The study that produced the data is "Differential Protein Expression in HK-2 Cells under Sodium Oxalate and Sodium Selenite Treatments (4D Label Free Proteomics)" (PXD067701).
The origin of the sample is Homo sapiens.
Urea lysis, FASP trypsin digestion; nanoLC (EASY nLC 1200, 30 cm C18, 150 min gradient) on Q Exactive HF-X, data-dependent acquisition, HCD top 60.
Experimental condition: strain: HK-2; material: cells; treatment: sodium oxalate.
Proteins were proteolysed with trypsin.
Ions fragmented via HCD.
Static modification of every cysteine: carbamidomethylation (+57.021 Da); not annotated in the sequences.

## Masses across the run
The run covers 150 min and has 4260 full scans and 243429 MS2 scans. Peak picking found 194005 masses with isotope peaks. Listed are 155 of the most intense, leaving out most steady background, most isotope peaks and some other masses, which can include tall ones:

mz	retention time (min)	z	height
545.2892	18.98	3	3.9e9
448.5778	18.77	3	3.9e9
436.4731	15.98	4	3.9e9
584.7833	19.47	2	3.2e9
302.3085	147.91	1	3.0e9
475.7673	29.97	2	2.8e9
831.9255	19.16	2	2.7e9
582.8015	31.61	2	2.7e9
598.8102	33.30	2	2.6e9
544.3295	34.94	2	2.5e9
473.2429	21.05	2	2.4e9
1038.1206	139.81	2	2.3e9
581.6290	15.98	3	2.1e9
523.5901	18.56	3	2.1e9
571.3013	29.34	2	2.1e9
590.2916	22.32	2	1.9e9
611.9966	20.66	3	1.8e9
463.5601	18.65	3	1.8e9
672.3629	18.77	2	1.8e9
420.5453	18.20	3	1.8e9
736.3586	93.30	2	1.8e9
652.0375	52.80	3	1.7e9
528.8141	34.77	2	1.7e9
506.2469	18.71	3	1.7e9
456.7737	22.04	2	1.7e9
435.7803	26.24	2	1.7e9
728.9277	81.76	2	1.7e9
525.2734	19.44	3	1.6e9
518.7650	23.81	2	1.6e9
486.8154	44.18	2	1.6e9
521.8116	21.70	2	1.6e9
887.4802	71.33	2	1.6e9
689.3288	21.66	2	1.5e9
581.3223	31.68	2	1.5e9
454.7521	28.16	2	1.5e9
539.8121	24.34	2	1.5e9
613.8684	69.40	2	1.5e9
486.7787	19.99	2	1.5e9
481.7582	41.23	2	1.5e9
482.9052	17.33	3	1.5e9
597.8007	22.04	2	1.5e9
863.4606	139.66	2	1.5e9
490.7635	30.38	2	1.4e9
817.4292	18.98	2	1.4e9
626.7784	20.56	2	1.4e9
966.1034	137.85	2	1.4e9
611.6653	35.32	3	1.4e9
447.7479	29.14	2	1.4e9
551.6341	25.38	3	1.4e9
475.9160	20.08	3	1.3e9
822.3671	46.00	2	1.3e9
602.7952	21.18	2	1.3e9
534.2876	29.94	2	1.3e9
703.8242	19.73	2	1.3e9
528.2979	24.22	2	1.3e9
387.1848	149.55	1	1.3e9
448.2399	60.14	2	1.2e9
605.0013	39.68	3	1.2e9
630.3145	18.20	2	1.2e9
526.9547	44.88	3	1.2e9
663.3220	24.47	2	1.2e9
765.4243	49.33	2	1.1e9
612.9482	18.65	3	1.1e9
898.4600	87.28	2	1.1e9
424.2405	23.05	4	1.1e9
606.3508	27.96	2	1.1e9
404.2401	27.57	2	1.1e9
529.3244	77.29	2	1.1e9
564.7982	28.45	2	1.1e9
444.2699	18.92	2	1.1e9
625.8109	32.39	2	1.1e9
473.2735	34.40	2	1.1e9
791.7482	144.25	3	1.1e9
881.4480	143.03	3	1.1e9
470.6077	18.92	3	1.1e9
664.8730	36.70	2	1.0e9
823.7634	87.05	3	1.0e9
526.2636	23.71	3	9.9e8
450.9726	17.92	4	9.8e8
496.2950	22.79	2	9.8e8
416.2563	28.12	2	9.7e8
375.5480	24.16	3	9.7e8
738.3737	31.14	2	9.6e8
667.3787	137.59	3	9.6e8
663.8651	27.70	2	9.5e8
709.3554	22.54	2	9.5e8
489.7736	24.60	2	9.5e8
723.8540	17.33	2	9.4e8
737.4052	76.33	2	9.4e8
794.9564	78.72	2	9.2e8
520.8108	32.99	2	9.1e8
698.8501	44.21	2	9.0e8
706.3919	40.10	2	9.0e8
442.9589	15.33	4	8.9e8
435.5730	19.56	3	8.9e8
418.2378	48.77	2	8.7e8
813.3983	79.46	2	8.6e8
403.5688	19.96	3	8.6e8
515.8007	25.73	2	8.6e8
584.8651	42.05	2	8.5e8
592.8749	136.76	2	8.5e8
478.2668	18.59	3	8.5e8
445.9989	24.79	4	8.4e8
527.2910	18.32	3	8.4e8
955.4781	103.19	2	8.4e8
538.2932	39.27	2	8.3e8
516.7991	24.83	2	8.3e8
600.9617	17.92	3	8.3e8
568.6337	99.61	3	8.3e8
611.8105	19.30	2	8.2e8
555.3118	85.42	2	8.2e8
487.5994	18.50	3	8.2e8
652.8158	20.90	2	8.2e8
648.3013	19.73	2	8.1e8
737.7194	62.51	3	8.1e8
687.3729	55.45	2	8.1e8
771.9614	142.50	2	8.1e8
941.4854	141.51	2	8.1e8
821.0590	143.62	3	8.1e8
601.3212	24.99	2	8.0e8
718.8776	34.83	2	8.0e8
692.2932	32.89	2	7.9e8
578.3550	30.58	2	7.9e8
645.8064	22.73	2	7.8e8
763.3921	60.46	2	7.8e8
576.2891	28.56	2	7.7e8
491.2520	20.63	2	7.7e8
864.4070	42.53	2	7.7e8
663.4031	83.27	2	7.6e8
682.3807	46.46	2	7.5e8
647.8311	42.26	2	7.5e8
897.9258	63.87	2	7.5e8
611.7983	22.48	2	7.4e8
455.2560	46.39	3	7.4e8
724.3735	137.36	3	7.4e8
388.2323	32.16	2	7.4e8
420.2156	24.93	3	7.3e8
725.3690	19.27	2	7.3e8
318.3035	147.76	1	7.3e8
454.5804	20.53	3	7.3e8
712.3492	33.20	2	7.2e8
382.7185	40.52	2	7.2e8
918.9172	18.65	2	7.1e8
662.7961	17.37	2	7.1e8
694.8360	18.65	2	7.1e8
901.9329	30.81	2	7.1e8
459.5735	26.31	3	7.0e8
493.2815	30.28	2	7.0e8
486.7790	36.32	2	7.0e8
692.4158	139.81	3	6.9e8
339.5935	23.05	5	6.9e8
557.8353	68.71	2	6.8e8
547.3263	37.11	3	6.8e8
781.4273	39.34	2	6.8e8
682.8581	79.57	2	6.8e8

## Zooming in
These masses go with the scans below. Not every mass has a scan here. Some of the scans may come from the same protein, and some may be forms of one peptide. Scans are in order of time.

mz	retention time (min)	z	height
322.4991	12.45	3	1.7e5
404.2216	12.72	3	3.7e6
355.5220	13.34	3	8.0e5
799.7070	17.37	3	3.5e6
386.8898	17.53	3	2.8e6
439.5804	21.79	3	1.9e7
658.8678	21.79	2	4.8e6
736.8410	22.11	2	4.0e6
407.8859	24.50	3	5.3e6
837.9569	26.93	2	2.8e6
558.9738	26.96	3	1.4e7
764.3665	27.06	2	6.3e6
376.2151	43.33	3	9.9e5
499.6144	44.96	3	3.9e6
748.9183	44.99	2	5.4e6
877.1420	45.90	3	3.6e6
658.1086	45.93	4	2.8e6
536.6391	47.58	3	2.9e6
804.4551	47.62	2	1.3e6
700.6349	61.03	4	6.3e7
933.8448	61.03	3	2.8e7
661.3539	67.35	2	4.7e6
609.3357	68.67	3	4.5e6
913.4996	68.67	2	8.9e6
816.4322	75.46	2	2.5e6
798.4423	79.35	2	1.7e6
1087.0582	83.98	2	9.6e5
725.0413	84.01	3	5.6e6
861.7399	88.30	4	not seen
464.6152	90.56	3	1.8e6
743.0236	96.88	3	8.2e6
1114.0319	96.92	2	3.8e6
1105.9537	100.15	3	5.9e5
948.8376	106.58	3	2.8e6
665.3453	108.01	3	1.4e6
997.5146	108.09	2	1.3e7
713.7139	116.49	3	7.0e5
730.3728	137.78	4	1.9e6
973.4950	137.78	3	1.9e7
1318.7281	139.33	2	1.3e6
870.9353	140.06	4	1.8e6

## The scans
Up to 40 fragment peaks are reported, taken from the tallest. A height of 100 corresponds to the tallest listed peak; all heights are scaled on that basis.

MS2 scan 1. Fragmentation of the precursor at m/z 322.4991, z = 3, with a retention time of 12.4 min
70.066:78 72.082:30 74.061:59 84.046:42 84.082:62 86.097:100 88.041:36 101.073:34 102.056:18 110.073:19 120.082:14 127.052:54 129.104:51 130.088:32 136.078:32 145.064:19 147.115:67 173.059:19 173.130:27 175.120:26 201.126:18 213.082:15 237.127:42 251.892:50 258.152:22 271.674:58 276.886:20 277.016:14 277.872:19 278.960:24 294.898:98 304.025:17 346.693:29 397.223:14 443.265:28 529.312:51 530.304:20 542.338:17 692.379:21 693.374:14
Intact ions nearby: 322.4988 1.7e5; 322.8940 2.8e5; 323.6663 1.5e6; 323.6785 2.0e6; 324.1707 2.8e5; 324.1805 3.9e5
Peptide candidates:
1. GDTYERPK (0.95)
Marked peaks: 70.066 [immonium P], 74.061 [y1^2], 84.046 [immonium E-H2O], 84.082 [immonium K-NH3], 88.041 [immonium D], 102.056 [immonium E], 129.104 [y1-H2O], 130.088 [y1-NH3], 136.078 [immonium Y], 145.064 [a2], 147.115 [y1], 173.059 [b2], 346.693 [y5^2], 397.223 [y6^2], 529.312 [y4], 692.379 [y5]

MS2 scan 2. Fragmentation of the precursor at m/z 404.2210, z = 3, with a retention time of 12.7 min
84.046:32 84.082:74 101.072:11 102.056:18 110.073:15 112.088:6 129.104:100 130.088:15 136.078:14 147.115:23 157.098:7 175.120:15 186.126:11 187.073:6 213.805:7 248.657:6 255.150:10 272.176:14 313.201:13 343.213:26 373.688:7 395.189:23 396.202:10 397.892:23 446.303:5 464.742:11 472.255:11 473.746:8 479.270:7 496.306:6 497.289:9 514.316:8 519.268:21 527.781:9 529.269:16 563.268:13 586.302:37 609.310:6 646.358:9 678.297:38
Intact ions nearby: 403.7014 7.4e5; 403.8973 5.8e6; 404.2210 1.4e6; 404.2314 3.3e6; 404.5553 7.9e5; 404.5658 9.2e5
Peptide candidates:
1. GVRPSQGGEAPR (0.99)
Marked peaks: 84.046 [immonium E-H2O], 101.072 [immonium Q], 102.056 [immonium E], 112.088 [immonium R-NH3], 129.104 [a2], 157.098 [b2], 175.120 [y1], 187.073 [int(GE)], 255.150 [y2-NH3], 272.176 [y2], 313.201 [b3], 343.213 [y3], 472.255 [y4], 479.270 [b5-H2O], 497.289 [b5], 519.268 [y10-NH3^2], 527.781 [y10^2], 529.269 [y5], 586.302 [y6]

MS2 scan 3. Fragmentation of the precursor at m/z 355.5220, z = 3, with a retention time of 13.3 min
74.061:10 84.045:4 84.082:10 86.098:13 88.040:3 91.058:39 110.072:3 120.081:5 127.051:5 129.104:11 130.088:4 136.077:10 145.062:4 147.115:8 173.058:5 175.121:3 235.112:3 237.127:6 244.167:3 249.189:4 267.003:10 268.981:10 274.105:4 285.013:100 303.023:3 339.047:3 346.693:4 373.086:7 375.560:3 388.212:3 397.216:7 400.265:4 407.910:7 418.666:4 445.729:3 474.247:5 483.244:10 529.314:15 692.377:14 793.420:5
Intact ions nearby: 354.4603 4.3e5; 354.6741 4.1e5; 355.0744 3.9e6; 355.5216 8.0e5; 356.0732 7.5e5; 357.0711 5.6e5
Compared with scan 1, the neutral mass is about 99.07 Da heavier. The peaks in common include scan 1's y1, y1^2, y4, y5, y5^2 and y6^2.
Peptide candidates:
1. VGDTYERPK (0.99)
Marked peaks: 74.061 [y1^2], 84.045 [immonium E-H2O], 84.082 [immonium K-NH3], 88.040 [immonium D], 129.104 [a2], 130.088 [y1-NH3], 136.077 [immonium Y], 147.115 [y1], 244.167 [y2], 274.105 [int(GDT)], 346.693 [y5^2], 388.212 [y6-H2O^2], 397.216 [y6^2], 400.265 [y3], 445.729 [y7-H2O^2], 483.244 [y8^2], 529.314 [y4], 692.377 [y5], 793.420 [y6]

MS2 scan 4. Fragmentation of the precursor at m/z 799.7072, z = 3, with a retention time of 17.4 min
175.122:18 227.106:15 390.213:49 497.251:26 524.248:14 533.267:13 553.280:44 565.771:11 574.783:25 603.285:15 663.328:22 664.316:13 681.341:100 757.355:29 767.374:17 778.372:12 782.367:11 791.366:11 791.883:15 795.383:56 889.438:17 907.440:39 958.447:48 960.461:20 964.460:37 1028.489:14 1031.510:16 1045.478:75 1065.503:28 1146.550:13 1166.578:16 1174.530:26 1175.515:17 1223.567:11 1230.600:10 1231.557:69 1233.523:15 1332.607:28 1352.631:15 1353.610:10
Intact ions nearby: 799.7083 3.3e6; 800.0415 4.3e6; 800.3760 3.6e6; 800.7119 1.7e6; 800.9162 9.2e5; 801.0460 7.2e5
Peptide candidates:
1. RPGGEPSPEGTTGQ(+0.98)SYNQYSQR (0.99)
Marked peaks: 175.122 [y1], 227.106 [int(EP)], 390.213 [y3], 497.251 [b5], 524.248 [b11-H2O^2], 533.267 [b11^2], 553.280 [y4], 574.783 [b12-H2O^2], 603.285 [b13-H2O^2], 663.328 [b7-H2O], 664.316 [b7-NH3], 681.341 [b7], 778.372 [y6-NH3], 795.383 [y6], 889.438 [b9-H2O], 907.440 [b9], 958.447 [y7], 964.460 [b10], 1045.478 [y8], 1065.503 [b11], 1166.578 [b12], 1174.530 [y9], 1223.567 [b13], 1231.557 [y10], 1332.607 [y11], 1352.631 [b14]

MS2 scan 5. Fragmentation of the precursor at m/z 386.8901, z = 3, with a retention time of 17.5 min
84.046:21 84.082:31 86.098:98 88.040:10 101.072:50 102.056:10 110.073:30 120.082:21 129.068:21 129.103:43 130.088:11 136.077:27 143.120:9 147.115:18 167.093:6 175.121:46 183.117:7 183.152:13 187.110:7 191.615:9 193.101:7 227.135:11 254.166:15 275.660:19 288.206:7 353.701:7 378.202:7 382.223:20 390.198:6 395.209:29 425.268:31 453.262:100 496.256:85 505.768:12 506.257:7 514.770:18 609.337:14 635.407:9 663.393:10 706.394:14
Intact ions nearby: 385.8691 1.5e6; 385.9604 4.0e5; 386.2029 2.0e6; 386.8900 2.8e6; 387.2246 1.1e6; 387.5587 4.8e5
Peptide candidates:
1. RPQAPITGYR (0.99)
Marked peaks: 84.046 [immonium Q-NH3], 86.098 [immonium L/I], 101.072 [immonium Q], 136.077 [immonium Y], 175.121 [y1], 191.615 [b3^2], 227.135 [b4^2], 254.166 [b2], 275.660 [b5^2], 353.701 [y6^2], 382.223 [b3], 395.209 [y3], 425.268 [a4], 453.262 [b4], 496.256 [y4], 609.337 [y5], 635.407 [a6], 663.393 [b6], 706.394 [y6]

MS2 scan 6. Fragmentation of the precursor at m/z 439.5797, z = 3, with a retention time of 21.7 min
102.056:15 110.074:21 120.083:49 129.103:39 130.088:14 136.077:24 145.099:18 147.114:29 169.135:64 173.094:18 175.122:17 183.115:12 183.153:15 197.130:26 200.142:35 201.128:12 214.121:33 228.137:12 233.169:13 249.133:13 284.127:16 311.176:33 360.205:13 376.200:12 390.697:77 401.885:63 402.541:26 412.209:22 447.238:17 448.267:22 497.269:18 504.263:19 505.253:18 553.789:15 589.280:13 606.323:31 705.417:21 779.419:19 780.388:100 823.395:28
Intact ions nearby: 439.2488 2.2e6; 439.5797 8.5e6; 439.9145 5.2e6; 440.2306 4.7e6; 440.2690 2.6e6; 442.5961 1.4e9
Peptide candidates:
1. IPVNLPGEHGQR (0.99)
Marked peaks: 102.056 [immonium E], 110.074 [immonium H], 175.122 [y1], 183.153 [a2], 249.133 [y4^2], 284.127 [int(PGE)], 311.176 [int(PVN)], 360.205 [y3], 390.697 [y7^2], 401.885 [y11^3], 447.238 [y8^2], 497.269 [y4], 504.263 [y9^2], 553.789 [y10^2], 780.388 [y7]

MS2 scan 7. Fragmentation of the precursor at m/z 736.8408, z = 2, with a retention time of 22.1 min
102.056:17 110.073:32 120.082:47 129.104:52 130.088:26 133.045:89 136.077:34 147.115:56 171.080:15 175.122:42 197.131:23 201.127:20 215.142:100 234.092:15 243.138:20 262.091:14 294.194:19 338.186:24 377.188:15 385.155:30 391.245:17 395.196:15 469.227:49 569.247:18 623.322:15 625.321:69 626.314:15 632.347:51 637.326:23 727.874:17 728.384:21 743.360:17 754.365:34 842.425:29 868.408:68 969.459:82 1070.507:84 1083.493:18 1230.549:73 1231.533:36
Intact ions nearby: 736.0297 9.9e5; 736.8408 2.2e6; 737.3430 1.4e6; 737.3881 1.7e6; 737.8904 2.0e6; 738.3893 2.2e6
Peptide candidates:
1. EICTTNEGVMYR (0.99)
Marked peaks: 102.056 [a1], 133.045 [immonium C(cam)], 136.077 [immonium Y], 175.122 [y1], 215.142 [a2], 234.092 [int(CT-CO)], 243.138 [b2], 262.091 [int(CT)], 338.186 [y2], 385.155 [b3-H2O], 469.227 [y3], 625.321 [y5], 754.365 [y6], 868.408 [y7], 969.459 [y8], 1070.507 [y9], 1230.549 [y10]

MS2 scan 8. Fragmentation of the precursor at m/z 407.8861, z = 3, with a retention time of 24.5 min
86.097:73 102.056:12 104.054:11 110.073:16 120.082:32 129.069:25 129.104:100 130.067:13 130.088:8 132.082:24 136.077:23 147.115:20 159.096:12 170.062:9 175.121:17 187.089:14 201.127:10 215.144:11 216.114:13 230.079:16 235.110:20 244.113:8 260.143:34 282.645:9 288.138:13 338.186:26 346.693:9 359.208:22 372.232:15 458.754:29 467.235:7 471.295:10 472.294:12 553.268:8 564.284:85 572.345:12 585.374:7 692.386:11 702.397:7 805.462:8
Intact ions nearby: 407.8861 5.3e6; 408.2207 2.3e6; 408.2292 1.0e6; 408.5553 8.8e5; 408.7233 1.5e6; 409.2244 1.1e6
Peptide candidates:
1. TWELKPEYR (0.99)
Marked peaks: 86.097 [immonium L/I], 102.056 [immonium E], 136.077 [immonium Y], 159.096 [immonium W], 175.121 [y1], 260.143 [a2], 282.645 [y4^2], 288.138 [b2], 338.186 [y2], 346.693 [y5^2], 458.754 [y7-H2O^2], 467.235 [y3], 564.284 [y4], 692.386 [y5], 805.462 [y6]

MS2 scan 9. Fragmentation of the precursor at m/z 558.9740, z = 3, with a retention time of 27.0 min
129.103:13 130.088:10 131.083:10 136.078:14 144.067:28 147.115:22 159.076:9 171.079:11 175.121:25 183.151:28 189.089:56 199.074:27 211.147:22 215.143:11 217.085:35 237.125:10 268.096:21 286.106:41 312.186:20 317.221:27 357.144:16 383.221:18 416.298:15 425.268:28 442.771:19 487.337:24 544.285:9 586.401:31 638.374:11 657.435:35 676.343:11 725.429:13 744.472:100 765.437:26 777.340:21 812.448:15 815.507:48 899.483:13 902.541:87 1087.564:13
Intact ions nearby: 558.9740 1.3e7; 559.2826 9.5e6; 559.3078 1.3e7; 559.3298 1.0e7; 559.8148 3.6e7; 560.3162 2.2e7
Peptide candidates:
1. IPLTYSTSSSNVIHR (0.99)
Marked peaks: 136.078 [immonium Y], 175.121 [y1], 183.151 [a2], 211.147 [b2], 425.268 [y3], 544.285 [y10^2], 676.343 [y12^2], 812.448 [y7], 899.483 [y8], 1087.564 [y10]

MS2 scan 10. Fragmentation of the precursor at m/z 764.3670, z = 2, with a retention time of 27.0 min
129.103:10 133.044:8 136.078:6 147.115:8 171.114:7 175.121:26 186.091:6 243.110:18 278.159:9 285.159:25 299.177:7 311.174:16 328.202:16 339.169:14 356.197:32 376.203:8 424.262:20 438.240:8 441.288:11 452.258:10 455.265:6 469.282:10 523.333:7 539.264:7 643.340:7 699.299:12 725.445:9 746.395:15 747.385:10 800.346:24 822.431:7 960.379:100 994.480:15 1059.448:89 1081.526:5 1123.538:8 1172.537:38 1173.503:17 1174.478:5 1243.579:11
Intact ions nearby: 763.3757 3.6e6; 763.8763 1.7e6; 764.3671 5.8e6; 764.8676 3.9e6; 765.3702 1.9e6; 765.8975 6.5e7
Peptide candidates:
1. LGNALVCTCYGGSR (0.99)
Marked peaks: 133.044 [immonium C(cam)], 136.078 [immonium Y], 171.114 [b2], 175.121 [y1], 186.091 [int(NA)], 243.110 [int(GNA)], 285.159 [b3], 299.177 [int(NAL)], 328.202 [a4], 339.169 [b4-NH3], 356.197 [b4], 376.203 [y4], 441.288 [a5], 452.258 [b5-NH3], 469.282 [b5], 539.264 [y5], 699.299 [y6], 800.346 [y7], 960.379 [y8], 1059.448 [y9], 1172.537 [y10], 1243.579 [y11]

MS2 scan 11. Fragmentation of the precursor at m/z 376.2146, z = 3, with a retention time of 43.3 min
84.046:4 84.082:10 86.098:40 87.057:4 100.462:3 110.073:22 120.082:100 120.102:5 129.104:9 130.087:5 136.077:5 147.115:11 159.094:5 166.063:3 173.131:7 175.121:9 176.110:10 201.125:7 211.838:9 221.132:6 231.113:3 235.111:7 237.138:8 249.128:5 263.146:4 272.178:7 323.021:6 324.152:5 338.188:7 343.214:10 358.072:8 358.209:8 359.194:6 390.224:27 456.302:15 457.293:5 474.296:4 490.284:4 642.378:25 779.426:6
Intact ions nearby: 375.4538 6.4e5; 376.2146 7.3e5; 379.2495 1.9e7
Peptide candidates:
1. FTVHWIAPR (0.99)
Marked peaks: 86.098 [immonium L/I], 110.073 [immonium H], 120.082 [immonium F], 159.094 [immonium W], 173.131 [int(TV-CO)], 175.121 [y1], 201.125 [int(TV)], 221.132 [a2], 231.113 [b2-H2O], 237.138 [int(VH)], 249.128 [b2], 272.178 [y2], 324.152 [int(HW)], 338.188 [int(TVH)], 343.214 [y3], 390.224 [y6^2], 456.302 [y4], 490.284 [y8^2], 642.378 [y5], 779.426 [y6]

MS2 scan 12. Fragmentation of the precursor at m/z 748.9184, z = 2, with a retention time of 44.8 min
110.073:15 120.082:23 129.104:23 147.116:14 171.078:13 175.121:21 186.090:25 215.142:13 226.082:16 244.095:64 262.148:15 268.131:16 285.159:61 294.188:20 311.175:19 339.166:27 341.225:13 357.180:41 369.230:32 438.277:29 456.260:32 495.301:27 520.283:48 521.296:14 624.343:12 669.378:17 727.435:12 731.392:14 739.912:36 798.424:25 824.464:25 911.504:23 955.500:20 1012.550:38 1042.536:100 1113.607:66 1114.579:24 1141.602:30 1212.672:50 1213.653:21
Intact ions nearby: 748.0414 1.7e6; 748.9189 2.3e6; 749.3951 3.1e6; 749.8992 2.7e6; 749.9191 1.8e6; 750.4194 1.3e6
Peptide candidates:
1. QGVVTTLENVSPPR (0.99)
Marked peaks: 175.121 [y1], 186.090 [b2], 268.131 [b3-NH3], 285.159 [b3], 357.180 [int(LEN)], 369.230 [y3], 456.260 [y4], 669.378 [y6], 739.912 [prec-H2O^2], 798.424 [y7], 911.504 [y8], 1012.550 [y9], 1113.607 [y10], 1212.672 [y11]

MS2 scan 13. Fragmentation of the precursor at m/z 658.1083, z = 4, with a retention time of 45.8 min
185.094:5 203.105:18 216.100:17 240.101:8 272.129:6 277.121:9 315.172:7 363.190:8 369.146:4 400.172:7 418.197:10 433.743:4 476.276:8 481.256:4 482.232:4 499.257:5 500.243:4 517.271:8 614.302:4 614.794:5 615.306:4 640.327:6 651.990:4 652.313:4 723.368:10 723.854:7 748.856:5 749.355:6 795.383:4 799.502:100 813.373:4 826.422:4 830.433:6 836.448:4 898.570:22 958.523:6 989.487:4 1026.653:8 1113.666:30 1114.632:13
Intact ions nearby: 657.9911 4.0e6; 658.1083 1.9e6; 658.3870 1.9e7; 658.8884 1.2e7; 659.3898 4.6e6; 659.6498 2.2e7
Peptide candidates:
1. KPGVVYEGQLISIQQYGHQEVTR (0.60)
2. something else (0.40)
Marked peaks: 614.302 [y10-H2O^2], 614.794 [y10-NH3^2], 615.306 [y5-NH3], 723.368 [y12^2], 826.422 [y7], 836.448 [y14^2], 989.487 [y8]

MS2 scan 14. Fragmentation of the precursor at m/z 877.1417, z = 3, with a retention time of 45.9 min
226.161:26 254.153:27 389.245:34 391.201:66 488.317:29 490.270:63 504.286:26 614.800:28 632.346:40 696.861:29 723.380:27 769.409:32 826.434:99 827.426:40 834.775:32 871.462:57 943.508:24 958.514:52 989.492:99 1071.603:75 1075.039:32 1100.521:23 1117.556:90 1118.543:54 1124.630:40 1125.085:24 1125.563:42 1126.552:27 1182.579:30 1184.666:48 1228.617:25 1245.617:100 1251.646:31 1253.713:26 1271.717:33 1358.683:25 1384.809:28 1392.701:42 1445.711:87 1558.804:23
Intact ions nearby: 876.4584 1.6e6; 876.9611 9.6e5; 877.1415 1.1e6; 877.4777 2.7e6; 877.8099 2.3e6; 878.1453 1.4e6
Peptide candidates:
1. KPGVVYEGQLISIQQYGHQEVTR (0.99)
Marked peaks: 226.161 [b2], 254.153 [int(PGV)], 504.286 [y4], 614.800 [y10-NH3^2], 632.346 [y5], 723.380 [y12^2], 769.409 [y6], 826.434 [y7], 871.462 [prec-NH3^3], 958.514 [b9], 989.492 [y8], 1071.603 [b10], 1075.039 [y18^2], 1100.521 [y9-NH3], 1117.556 [y9], 1184.666 [b11], 1245.617 [y10], 1253.713 [b12-H2O], 1271.717 [b12], 1358.683 [y11], 1384.809 [b13], 1445.711 [y12], 1558.804 [y13]

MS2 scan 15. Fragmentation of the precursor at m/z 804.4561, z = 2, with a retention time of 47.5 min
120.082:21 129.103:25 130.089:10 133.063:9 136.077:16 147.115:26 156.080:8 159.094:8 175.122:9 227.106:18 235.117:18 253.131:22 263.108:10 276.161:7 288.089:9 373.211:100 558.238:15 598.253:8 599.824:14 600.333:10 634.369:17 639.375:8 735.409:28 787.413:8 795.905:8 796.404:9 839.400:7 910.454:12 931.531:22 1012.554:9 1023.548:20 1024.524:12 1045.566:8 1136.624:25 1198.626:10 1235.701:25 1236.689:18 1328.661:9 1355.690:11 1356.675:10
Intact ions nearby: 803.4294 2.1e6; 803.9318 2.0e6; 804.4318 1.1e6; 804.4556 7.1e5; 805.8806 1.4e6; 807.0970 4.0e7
Peptide candidates:
1. YPAHEQIALLVPEK (0.90)
Marked peaks: 129.103 [y1-H2O], 130.089 [y1-NH3], 136.077 [immonium Y], 147.115 [y1], 276.161 [y2], 373.211 [y3], 839.400 [b7], 910.454 [b8], 1023.548 [b9], 1136.624 [b10], 1235.701 [b11]

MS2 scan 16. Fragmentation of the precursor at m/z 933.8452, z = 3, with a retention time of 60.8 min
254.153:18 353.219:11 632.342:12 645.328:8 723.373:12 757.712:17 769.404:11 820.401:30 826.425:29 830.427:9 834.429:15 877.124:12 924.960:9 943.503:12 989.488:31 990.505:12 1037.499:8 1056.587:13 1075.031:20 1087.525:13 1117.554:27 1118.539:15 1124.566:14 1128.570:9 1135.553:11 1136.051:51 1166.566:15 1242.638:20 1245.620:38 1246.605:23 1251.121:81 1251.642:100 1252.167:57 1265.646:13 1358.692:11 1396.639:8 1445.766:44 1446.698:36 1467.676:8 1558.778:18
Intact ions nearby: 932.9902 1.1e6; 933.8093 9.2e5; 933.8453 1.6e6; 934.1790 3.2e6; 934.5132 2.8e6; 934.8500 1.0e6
Against scan 14, this peptide measures about 170.11 Da heavier. Recurring here: scan 14's y7, y8, y9, y10, y11, y12^2, y13 and y18^2.
Peptide candidates:
1. GLKPGVVYEGQLISIQQYGHQEVTR (0.99)
Marked peaks: 254.153 [int(PGV)], 353.219 [int(PGVV)], 632.342 [y5], 645.328 [int(PGVVYE)], 723.373 [y12^2], 769.404 [y6], 826.425 [y7], 989.488 [y8], 1075.031 [y18^2], 1117.554 [y9], 1124.566 [y19^2], 1242.638 [y22-NH3^2], 1245.620 [y10], 1251.121 [y22^2], 1358.692 [y11], 1558.778 [y13]

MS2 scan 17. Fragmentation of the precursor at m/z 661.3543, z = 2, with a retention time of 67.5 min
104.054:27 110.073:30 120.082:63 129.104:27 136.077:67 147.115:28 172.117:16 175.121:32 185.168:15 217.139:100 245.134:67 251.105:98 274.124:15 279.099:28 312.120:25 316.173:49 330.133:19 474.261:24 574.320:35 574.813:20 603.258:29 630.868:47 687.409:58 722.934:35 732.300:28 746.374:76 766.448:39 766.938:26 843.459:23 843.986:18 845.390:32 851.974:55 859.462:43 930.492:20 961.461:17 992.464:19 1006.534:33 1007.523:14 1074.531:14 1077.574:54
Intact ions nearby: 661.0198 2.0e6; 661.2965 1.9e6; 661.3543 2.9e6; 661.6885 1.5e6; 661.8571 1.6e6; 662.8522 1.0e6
Peptide candidates:
1. MLAFLGENAEVK (0.90)
Marked peaks: 104.054 [immonium M], 120.082 [immonium F], 129.104 [y1-H2O], 147.115 [y1], 217.139 [a2], 245.134 [b2], 316.173 [b3], 746.374 [y7], 859.462 [y8], 1006.534 [y9], 1077.574 [y10]

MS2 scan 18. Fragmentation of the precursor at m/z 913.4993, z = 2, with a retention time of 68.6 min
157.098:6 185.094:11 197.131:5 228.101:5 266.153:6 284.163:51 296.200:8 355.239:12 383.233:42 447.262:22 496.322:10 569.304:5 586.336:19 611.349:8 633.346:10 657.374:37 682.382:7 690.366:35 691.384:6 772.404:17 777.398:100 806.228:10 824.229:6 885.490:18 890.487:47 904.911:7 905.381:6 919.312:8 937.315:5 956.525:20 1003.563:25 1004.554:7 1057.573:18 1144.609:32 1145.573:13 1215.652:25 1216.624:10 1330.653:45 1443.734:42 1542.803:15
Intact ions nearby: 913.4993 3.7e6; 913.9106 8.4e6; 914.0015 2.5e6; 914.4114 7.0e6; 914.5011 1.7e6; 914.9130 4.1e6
Peptide candidates:
1. SPVVIDASTAIDAPSNLR (0.99)
Marked peaks: 157.098 [a2], 185.094 [b2], 197.131 [int(PV)], 266.153 [b3-H2O], 284.163 [b3], 296.200 [int(PVV)], 355.239 [a4], 383.233 [b4], 496.322 [b5], 569.304 [y5-NH3], 586.336 [y5], 611.349 [b6], 657.374 [y6], 682.382 [b7], 772.404 [y7], 885.490 [y8], 956.525 [y9], 1057.573 [y10], 1144.609 [y11], 1215.652 [y12]

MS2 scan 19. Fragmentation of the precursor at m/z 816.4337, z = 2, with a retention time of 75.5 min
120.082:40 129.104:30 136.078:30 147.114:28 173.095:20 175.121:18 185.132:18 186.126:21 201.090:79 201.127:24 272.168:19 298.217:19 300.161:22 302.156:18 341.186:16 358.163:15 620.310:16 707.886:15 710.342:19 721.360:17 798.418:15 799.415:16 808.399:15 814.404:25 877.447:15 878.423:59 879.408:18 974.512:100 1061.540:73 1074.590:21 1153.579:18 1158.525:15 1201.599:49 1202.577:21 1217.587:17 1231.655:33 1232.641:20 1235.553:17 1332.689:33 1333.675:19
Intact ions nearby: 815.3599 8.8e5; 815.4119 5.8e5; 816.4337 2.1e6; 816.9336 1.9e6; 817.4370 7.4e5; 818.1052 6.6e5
Peptide candidates:
1. AEVTGLSPGVTYYFK (0.99)
Marked peaks: 120.082 [immonium F], 129.104 [y1-H2O], 136.078 [immonium Y], 147.114 [y1], 173.095 [a2], 201.090 [b2], 201.127 [int(VT)], 272.168 [a3], 300.161 [b3], 341.186 [int(SPGV)], 620.310 [y4], 707.886 [y13-NH3^2], 721.360 [y5], 877.447 [y7], 974.512 [y8], 1061.540 [y9], 1231.655 [y11], 1332.689 [y12]

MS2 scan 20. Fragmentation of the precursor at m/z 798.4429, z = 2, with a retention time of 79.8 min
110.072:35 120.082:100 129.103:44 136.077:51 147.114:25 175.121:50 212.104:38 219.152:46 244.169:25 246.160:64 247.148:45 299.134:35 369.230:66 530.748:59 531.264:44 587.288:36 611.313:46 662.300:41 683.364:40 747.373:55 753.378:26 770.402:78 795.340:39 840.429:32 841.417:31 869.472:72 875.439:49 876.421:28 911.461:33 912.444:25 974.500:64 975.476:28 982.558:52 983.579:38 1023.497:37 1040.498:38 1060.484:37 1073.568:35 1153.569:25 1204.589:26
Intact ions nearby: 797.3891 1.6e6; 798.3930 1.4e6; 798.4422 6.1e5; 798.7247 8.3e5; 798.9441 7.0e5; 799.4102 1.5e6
Peptide candidates:
1. TTPNSLLVSWQPPR (0.90)
Marked peaks: 175.121 [y1], 369.230 [y3], 683.364 [y5], 753.378 [y6-NH3], 770.402 [y6], 869.472 [y7], 982.558 [y8]

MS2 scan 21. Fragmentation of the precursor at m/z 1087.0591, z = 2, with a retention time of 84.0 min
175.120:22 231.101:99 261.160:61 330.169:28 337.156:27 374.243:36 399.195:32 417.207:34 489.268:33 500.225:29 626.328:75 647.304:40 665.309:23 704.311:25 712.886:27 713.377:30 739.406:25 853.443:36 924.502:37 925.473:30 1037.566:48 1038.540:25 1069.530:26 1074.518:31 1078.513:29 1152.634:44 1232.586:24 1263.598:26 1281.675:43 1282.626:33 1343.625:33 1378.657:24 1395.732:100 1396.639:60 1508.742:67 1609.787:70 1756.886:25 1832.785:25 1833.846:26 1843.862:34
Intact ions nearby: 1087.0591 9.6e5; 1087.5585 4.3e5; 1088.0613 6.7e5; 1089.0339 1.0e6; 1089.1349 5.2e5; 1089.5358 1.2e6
Peptide candidates:
1. TEVSFTLNEDLANIHDIGGK (0.99)
Marked peaks: 231.101 [b2], 261.160 [y3], 330.169 [b3], 374.243 [y4], 399.195 [b4-H2O], 489.268 [y5], 626.328 [y6], 647.304 [b6-H2O], 665.309 [b6], 739.406 [y7], 853.443 [y8], 924.502 [y9], 1037.566 [y10], 1078.513 [prec-NH3^2], 1232.586 [b11-NH3], 1378.657 [y13-NH3], 1508.742 [y14], 1609.787 [y15], 1756.886 [y16]

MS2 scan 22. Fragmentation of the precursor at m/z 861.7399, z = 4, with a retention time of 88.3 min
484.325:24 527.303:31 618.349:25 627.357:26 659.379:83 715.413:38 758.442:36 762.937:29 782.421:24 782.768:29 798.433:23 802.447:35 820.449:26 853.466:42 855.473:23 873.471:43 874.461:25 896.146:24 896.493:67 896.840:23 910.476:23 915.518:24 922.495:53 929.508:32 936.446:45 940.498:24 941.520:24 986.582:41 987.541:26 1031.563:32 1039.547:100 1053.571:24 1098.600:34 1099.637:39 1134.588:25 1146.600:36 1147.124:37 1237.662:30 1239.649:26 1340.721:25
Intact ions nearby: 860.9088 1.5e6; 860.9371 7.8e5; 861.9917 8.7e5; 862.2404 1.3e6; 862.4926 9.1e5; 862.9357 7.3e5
Peptide candidates:
1. KKTDELPQLVTLPHPNLHGPEILDVPSTVQK (0.90)
Marked peaks: 527.303 [b9^2], 618.349 [b11-H2O^2], 627.357 [b11^2], 659.379 [y6], 715.413 [b6], 758.442 [y7], 782.421 [b21^3], 855.473 [y8-H2O], 873.471 [y8], 896.146 [b24^3], 922.495 [y17^2], 940.498 [b8], 1031.563 [b18^2], 1039.547 [y19^2], 1099.637 [y10], 1146.600 [y21^2]

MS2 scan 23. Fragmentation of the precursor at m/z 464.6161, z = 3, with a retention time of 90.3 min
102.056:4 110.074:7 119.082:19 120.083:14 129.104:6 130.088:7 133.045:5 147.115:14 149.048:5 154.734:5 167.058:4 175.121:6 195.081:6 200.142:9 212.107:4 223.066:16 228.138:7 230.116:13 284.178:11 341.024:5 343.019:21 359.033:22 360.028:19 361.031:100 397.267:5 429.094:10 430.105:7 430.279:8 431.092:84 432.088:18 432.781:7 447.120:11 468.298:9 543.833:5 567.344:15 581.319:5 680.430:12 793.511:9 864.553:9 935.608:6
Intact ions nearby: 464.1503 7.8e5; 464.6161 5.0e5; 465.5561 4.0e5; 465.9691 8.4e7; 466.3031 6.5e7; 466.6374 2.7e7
Peptide candidates:
1. TQNLAALLHAIAR (0.99)
Marked peaks: 110.074 [immonium H], 175.121 [y1], 212.107 [b2-H2O], 230.116 [b2], 284.178 [y5^2], 430.279 [y4], 432.781 [y8^2], 468.298 [y9^2], 567.344 [y5], 581.319 [b6-H2O], 680.430 [y6], 793.511 [y7], 864.553 [y8]

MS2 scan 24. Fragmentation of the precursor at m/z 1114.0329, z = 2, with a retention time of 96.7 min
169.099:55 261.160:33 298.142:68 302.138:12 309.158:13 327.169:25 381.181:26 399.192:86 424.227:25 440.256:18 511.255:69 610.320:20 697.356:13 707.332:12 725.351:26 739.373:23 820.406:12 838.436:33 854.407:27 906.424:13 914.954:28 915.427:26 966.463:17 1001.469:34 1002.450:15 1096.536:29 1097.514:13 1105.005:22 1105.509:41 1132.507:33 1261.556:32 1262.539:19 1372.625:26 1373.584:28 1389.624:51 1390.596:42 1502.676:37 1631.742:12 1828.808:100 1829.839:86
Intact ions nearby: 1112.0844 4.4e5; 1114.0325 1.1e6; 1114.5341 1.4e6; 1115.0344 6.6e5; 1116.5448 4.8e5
Peptide candidates:
1. PAETPTQIQEMFDEVSYNK (0.99)
Marked peaks: 169.099 [b2], 261.160 [y2], 298.142 [b3], 302.138 [int(AET)], 309.158 [int(PTQ-H2O)], 327.169 [int(PTQ)], 381.181 [b4-H2O], 399.192 [b4], 424.227 [y3], 440.256 [int(PTQI)], 511.255 [y4], 610.320 [y5], 697.356 [a7], 707.332 [b7-H2O], 725.351 [b7], 739.373 [y6], 838.436 [b8], 854.407 [y7], 906.424 [y15-NH3^2], 1001.469 [y8], 1105.005 [prec-H2O^2], 1105.509 [prec-NH3^2], 1132.507 [y9], 1261.556 [y10], 1389.624 [y11], 1502.676 [y12]

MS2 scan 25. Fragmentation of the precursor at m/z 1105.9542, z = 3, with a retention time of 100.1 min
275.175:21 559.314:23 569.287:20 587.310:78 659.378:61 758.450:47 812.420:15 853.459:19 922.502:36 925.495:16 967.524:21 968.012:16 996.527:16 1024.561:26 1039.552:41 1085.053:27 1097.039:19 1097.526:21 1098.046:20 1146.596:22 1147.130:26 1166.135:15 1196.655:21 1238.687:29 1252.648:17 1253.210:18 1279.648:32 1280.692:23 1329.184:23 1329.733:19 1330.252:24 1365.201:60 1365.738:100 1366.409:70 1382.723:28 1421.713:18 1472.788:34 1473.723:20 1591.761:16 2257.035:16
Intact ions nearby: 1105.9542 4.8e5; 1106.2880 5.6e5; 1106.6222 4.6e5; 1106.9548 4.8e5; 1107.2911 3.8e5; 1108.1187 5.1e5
Against scan 22, the neutral mass is about 128.09 Da lighter. Shared peaks include scan 22's y6, y7, y17^2 and y19^2. Moved by the same mass, divided by the ion's charge: scan 22's b6 to 587.310 (b5 here), b8 to 812.420 (b7 here), b18^2 to 967.524 (b17^2 here).
Peptide candidates:
1. KTDELPQLVTLPHPNLHGPEILDVPSTVQK (0.90)
Marked peaks: 275.175 [y2], 569.287 [b5-H2O], 587.310 [b5], 659.378 [y6], 758.450 [y7], 812.420 [b7], 922.502 [y17^2], 925.495 [b8], 967.524 [b17^2], 1024.561 [b9], 1039.552 [y19^2], 1238.687 [b11], 1365.738 [y13-NH3], 1472.788 [b13]

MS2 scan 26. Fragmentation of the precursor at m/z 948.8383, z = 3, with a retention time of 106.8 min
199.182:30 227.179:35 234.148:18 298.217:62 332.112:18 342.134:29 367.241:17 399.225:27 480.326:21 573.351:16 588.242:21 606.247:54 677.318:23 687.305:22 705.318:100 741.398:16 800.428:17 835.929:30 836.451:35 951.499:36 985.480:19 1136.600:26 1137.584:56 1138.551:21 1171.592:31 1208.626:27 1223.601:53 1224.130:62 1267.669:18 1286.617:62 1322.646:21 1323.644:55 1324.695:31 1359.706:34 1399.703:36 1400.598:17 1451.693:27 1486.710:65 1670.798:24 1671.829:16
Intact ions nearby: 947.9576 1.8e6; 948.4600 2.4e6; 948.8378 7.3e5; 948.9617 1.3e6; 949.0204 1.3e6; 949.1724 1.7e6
Peptide candidates: none found

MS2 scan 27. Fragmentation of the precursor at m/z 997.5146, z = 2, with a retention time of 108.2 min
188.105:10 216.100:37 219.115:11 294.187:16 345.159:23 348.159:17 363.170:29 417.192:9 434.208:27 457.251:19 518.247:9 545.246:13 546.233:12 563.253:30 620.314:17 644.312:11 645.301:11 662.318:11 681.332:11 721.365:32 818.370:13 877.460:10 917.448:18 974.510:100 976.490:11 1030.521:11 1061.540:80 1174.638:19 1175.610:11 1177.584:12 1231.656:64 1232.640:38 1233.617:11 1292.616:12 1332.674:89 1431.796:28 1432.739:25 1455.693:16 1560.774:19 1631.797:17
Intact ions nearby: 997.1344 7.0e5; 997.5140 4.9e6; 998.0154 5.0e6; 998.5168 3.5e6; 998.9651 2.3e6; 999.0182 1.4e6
Against scan 19, the neutral mass is about 362.16 Da heavier. Recurring here: that scan's y4, y5, y7, y8, y9 and y11. Shifted by that mass: scan 19's b2 to 563.253 (b5 here), b3 to 662.318 (b6 here).
Peptide candidates:
1. NTFAEVTGLSPGVTYYFK (0.99)
Marked peaks: 188.105 [a2], 216.100 [b2], 219.115 [int(FA)], 294.187 [y2], 345.159 [b3-H2O], 348.159 [int(FAE)], 363.170 [b3], 434.208 [b4], 457.251 [y3], 545.246 [b5-H2O], 546.233 [b5-NH3], 563.253 [b5], 620.314 [y4], 644.312 [b6-H2O], 645.301 [b6-NH3], 662.318 [b6], 681.332 [int(PGVTYY)], 721.365 [y5], 877.460 [y7], 974.510 [y8], 1061.540 [y9], 1174.638 [y10], 1231.656 [y11]

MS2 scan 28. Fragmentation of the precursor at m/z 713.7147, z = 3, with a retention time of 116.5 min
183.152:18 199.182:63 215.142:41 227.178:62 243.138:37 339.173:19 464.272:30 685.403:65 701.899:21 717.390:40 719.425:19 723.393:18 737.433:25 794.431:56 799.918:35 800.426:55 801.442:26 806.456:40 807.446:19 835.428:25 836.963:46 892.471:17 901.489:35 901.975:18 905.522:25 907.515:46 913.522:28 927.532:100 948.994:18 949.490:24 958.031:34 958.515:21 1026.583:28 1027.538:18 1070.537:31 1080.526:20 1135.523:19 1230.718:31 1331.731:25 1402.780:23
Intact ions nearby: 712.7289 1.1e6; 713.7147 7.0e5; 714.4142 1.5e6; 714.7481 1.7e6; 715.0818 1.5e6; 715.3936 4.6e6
Peptide candidates:
1. EINLAPDSSSVVVSGLMVATK and a sodium ion in place of a proton (+21.982 Da), position not fixed by the fragments (0.40)
2. something else (0.60)
Marked peaks: 215.142 [a2], 243.138 [b2], 339.173 [b3-H2O], 719.425 [y7], 799.918 [y16^2], 800.426 [y16^2 M+1], 806.456 [y8], 835.428 [y17^2], 905.522 [y9], 948.994 [y19^2], 949.490 [y19^2 M+1], 1135.523 [b11]

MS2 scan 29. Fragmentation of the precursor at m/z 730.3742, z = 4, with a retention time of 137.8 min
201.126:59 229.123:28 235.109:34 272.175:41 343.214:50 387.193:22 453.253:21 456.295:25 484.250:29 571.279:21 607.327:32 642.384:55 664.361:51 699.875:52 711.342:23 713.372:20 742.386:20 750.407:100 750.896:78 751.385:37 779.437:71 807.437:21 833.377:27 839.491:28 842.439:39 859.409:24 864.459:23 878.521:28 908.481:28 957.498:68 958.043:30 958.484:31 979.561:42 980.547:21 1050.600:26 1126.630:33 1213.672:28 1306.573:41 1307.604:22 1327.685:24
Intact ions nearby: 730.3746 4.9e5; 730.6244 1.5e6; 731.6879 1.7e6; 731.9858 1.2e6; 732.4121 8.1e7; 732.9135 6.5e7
Relative to scan 11, the neutral mass is about 1791.85 Da heavier. Shared peaks include that scan's y2, y3, y4, y5 and y6.
Peptide candidates:
1. TGLDSPTGIDFSDITANSFTVHWIAPR (0.99)
Marked peaks: 201.126 [int(TV)], 229.123 [int(LD)], 235.109 [int(FS)], 272.175 [y2], 343.214 [y3], 387.193 [b4], 456.295 [y4], 484.250 [int(PTGID)], 571.279 [b6], 607.327 [y10^2], 642.384 [y5], 664.361 [y11^2], 699.875 [y12^2], 711.342 [b8-H2O], 750.407 [y13^2], 779.437 [y6], 842.439 [b9], 864.459 [y15^2], 878.521 [y7], 979.561 [y8], 1126.630 [y9], 1213.672 [y10], 1306.573 [b13], 1327.685 [y11]

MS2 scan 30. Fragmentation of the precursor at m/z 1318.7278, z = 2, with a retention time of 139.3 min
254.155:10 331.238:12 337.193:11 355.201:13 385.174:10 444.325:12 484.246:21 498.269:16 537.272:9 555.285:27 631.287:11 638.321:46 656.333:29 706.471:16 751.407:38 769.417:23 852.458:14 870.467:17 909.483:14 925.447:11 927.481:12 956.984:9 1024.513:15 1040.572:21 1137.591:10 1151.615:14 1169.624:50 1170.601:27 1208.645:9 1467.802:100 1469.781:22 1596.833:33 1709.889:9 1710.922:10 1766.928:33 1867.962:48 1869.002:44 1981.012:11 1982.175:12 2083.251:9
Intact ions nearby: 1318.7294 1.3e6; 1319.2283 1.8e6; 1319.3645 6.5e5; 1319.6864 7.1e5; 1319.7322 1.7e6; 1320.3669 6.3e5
Peptide candidates:
1. PGVTEATITGLEPGTEYTIYVIALK (0.99)
Marked peaks: 254.155 [b3], 331.238 [y3], 337.193 [b4-H2O], 355.201 [b4], 385.174 [int(EPGT)], 444.325 [y4], 484.246 [b5], 537.272 [b6-H2O], 555.285 [b6], 638.321 [b7-H2O], 656.333 [b7], 751.407 [b8-H2O], 769.417 [b8], 852.458 [b9-H2O], 870.467 [b9], 909.483 [b10-H2O], 927.481 [b10], 1040.572 [b11], 1151.615 [b12-H2O], 1169.624 [b12]

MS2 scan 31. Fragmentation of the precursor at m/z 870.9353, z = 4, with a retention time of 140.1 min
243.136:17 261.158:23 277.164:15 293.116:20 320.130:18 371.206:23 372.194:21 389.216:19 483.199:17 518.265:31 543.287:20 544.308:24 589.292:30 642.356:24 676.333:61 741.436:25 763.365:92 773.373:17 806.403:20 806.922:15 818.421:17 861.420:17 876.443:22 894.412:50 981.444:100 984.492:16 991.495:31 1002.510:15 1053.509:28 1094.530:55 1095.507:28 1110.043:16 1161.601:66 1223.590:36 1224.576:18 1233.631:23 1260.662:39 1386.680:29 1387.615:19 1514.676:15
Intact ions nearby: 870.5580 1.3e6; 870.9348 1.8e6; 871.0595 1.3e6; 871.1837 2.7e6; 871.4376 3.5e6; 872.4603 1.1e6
Peptide candidates:
1. IVYSVGAQTTAGWNYLLEQYELSMSSAEQNK (0.90)
Marked peaks: 243.136 [int(LE)], 261.158 [y2], 293.116 [int(YE)], 371.206 [y3-H2O], 372.194 [y3-NH3], 389.216 [y3], 518.265 [y4], 544.308 [b5-H2O], 589.292 [y5], 676.333 [y6], 763.365 [y7], 894.412 [y8], 981.444 [y9], 1094.530 [y10], 1223.590 [y11], 1514.676 [y13]

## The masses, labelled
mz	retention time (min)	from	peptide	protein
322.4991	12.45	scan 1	GDTYERPK	FN1
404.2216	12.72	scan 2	GVRPSQGGEAPR	FN1
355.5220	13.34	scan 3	VGDTYERPK	FN1
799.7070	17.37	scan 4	RPGGEPSPEGTTGQ(+0.98)SYNQYSQR	FN1
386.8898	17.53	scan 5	RPQAPITGYR	FN1
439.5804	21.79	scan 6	IPVNLPGEHGQR	FN1
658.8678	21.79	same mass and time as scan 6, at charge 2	IPVNLPGEHGQR	FN1
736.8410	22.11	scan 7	EICTTNEGVMYR	FN1
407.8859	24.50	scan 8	TWELKPEYR	GTF2F2
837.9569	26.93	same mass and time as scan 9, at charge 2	IPLTYSTSSSNVIHR	ERAP2
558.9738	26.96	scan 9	IPLTYSTSSSNVIHR	ERAP2
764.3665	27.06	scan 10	LGNALVCTCYGGSR	FN1
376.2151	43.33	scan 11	FTVHWIAPR	FN1
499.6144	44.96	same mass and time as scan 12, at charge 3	QGVVTTLENVSPPR	FN1
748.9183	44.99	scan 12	QGVVTTLENVSPPR	FN1
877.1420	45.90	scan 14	KPGVVYEGQLISIQQYGHQEVTR	FN1
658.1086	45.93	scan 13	KPGVVYEGQLISIQQYGHQEVTR (uncertain)	FN1, if the peptide is right
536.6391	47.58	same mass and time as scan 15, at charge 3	YPAHEQIALLVPEK	ERAP2
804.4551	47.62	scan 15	YPAHEQIALLVPEK	ERAP2
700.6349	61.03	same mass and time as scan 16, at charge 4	GLKPGVVYEGQLISIQQYGHQEVTR	FN1
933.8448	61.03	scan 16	GLKPGVVYEGQLISIQQYGHQEVTR	FN1
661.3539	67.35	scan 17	MLAFLGENAEVK	ERAP2
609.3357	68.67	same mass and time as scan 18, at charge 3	SPVVIDASTAIDAPSNLR	FN1
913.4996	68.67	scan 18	SPVVIDASTAIDAPSNLR	FN1
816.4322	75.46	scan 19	AEVTGLSPGVTYYFK	FN1
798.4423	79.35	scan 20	TTPNSLLVSWQPPR	FN1
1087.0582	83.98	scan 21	TEVSFTLNEDLANIHDIGGK	GTF2F2
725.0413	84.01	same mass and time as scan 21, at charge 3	TEVSFTLNEDLANIHDIGGK	GTF2F2
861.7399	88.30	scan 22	KKTDELPQLVTLPHPNLHGPEILDVPSTVQK	FN1
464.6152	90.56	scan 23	TQNLAALLHAIAR	ERAP2
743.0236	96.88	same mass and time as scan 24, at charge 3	PAETPTQIQEMFDEVSYNK	ERAP2
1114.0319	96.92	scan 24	PAETPTQIQEMFDEVSYNK	ERAP2
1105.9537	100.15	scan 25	KTDELPQLVTLPHPNLHGPEILDVPSTVQK	FN1
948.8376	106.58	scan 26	unlabelled	-
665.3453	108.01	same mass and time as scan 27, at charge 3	NTFAEVTGLSPGVTYYFK	FN1
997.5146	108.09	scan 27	NTFAEVTGLSPGVTYYFK	FN1
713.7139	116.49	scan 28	EINLAPDSSSVVVSGLMVATK with a sodium ion in place of a proton (+21.982 Da) (unlocalised) (only a guess)	FN1, if the peptide is right
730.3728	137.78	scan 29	TGLDSPTGIDFSDITANSFTVHWIAPR	FN1
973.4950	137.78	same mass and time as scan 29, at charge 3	TGLDSPTGIDFSDITANSFTVHWIAPR	FN1
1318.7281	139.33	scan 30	PGVTEATITGLEPGTEYTIYVIALK	FN1
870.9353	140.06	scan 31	IVYSVGAQTTAGWNYLLEQYELSMSSAEQNK	ERAP2

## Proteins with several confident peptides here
- Scans 1, 2, 3, 4, 5, 6, 7, 10, 11, 12, 14, 16, 18, 19, 20, 22, 25, 27, 29 and 30: 20 peptides of Fibronectin (FN1, P02751). These scans cover residues 70-83, 108-116, 468-479, 670-694, 833-842, 942-953, 959-976, 1118-1129, 1447-1473, 1896-1909, 1984-2001, 2005-2018, 2044-2068, 2080-2110 and 2426-2447 of its 2477 residues. Scans 13 and 28 may belong here too.
- Scans 8 and 21: 2 peptides of General transcription factor IIF subunit 2 (GTF2F2, P13984). These scans cover residues 52-71 and 232-240 of its 249 residues.
- Scans 9, 15, 17, 23, 24 and 31: 6 peptides of Endoplasmic reticulum aminopeptidase 2 (ERAP2, Q6P179). These scans cover residues 142-155, 439-457, 524-535, 588-602, 793-823 and 852-864 of its 960 residues.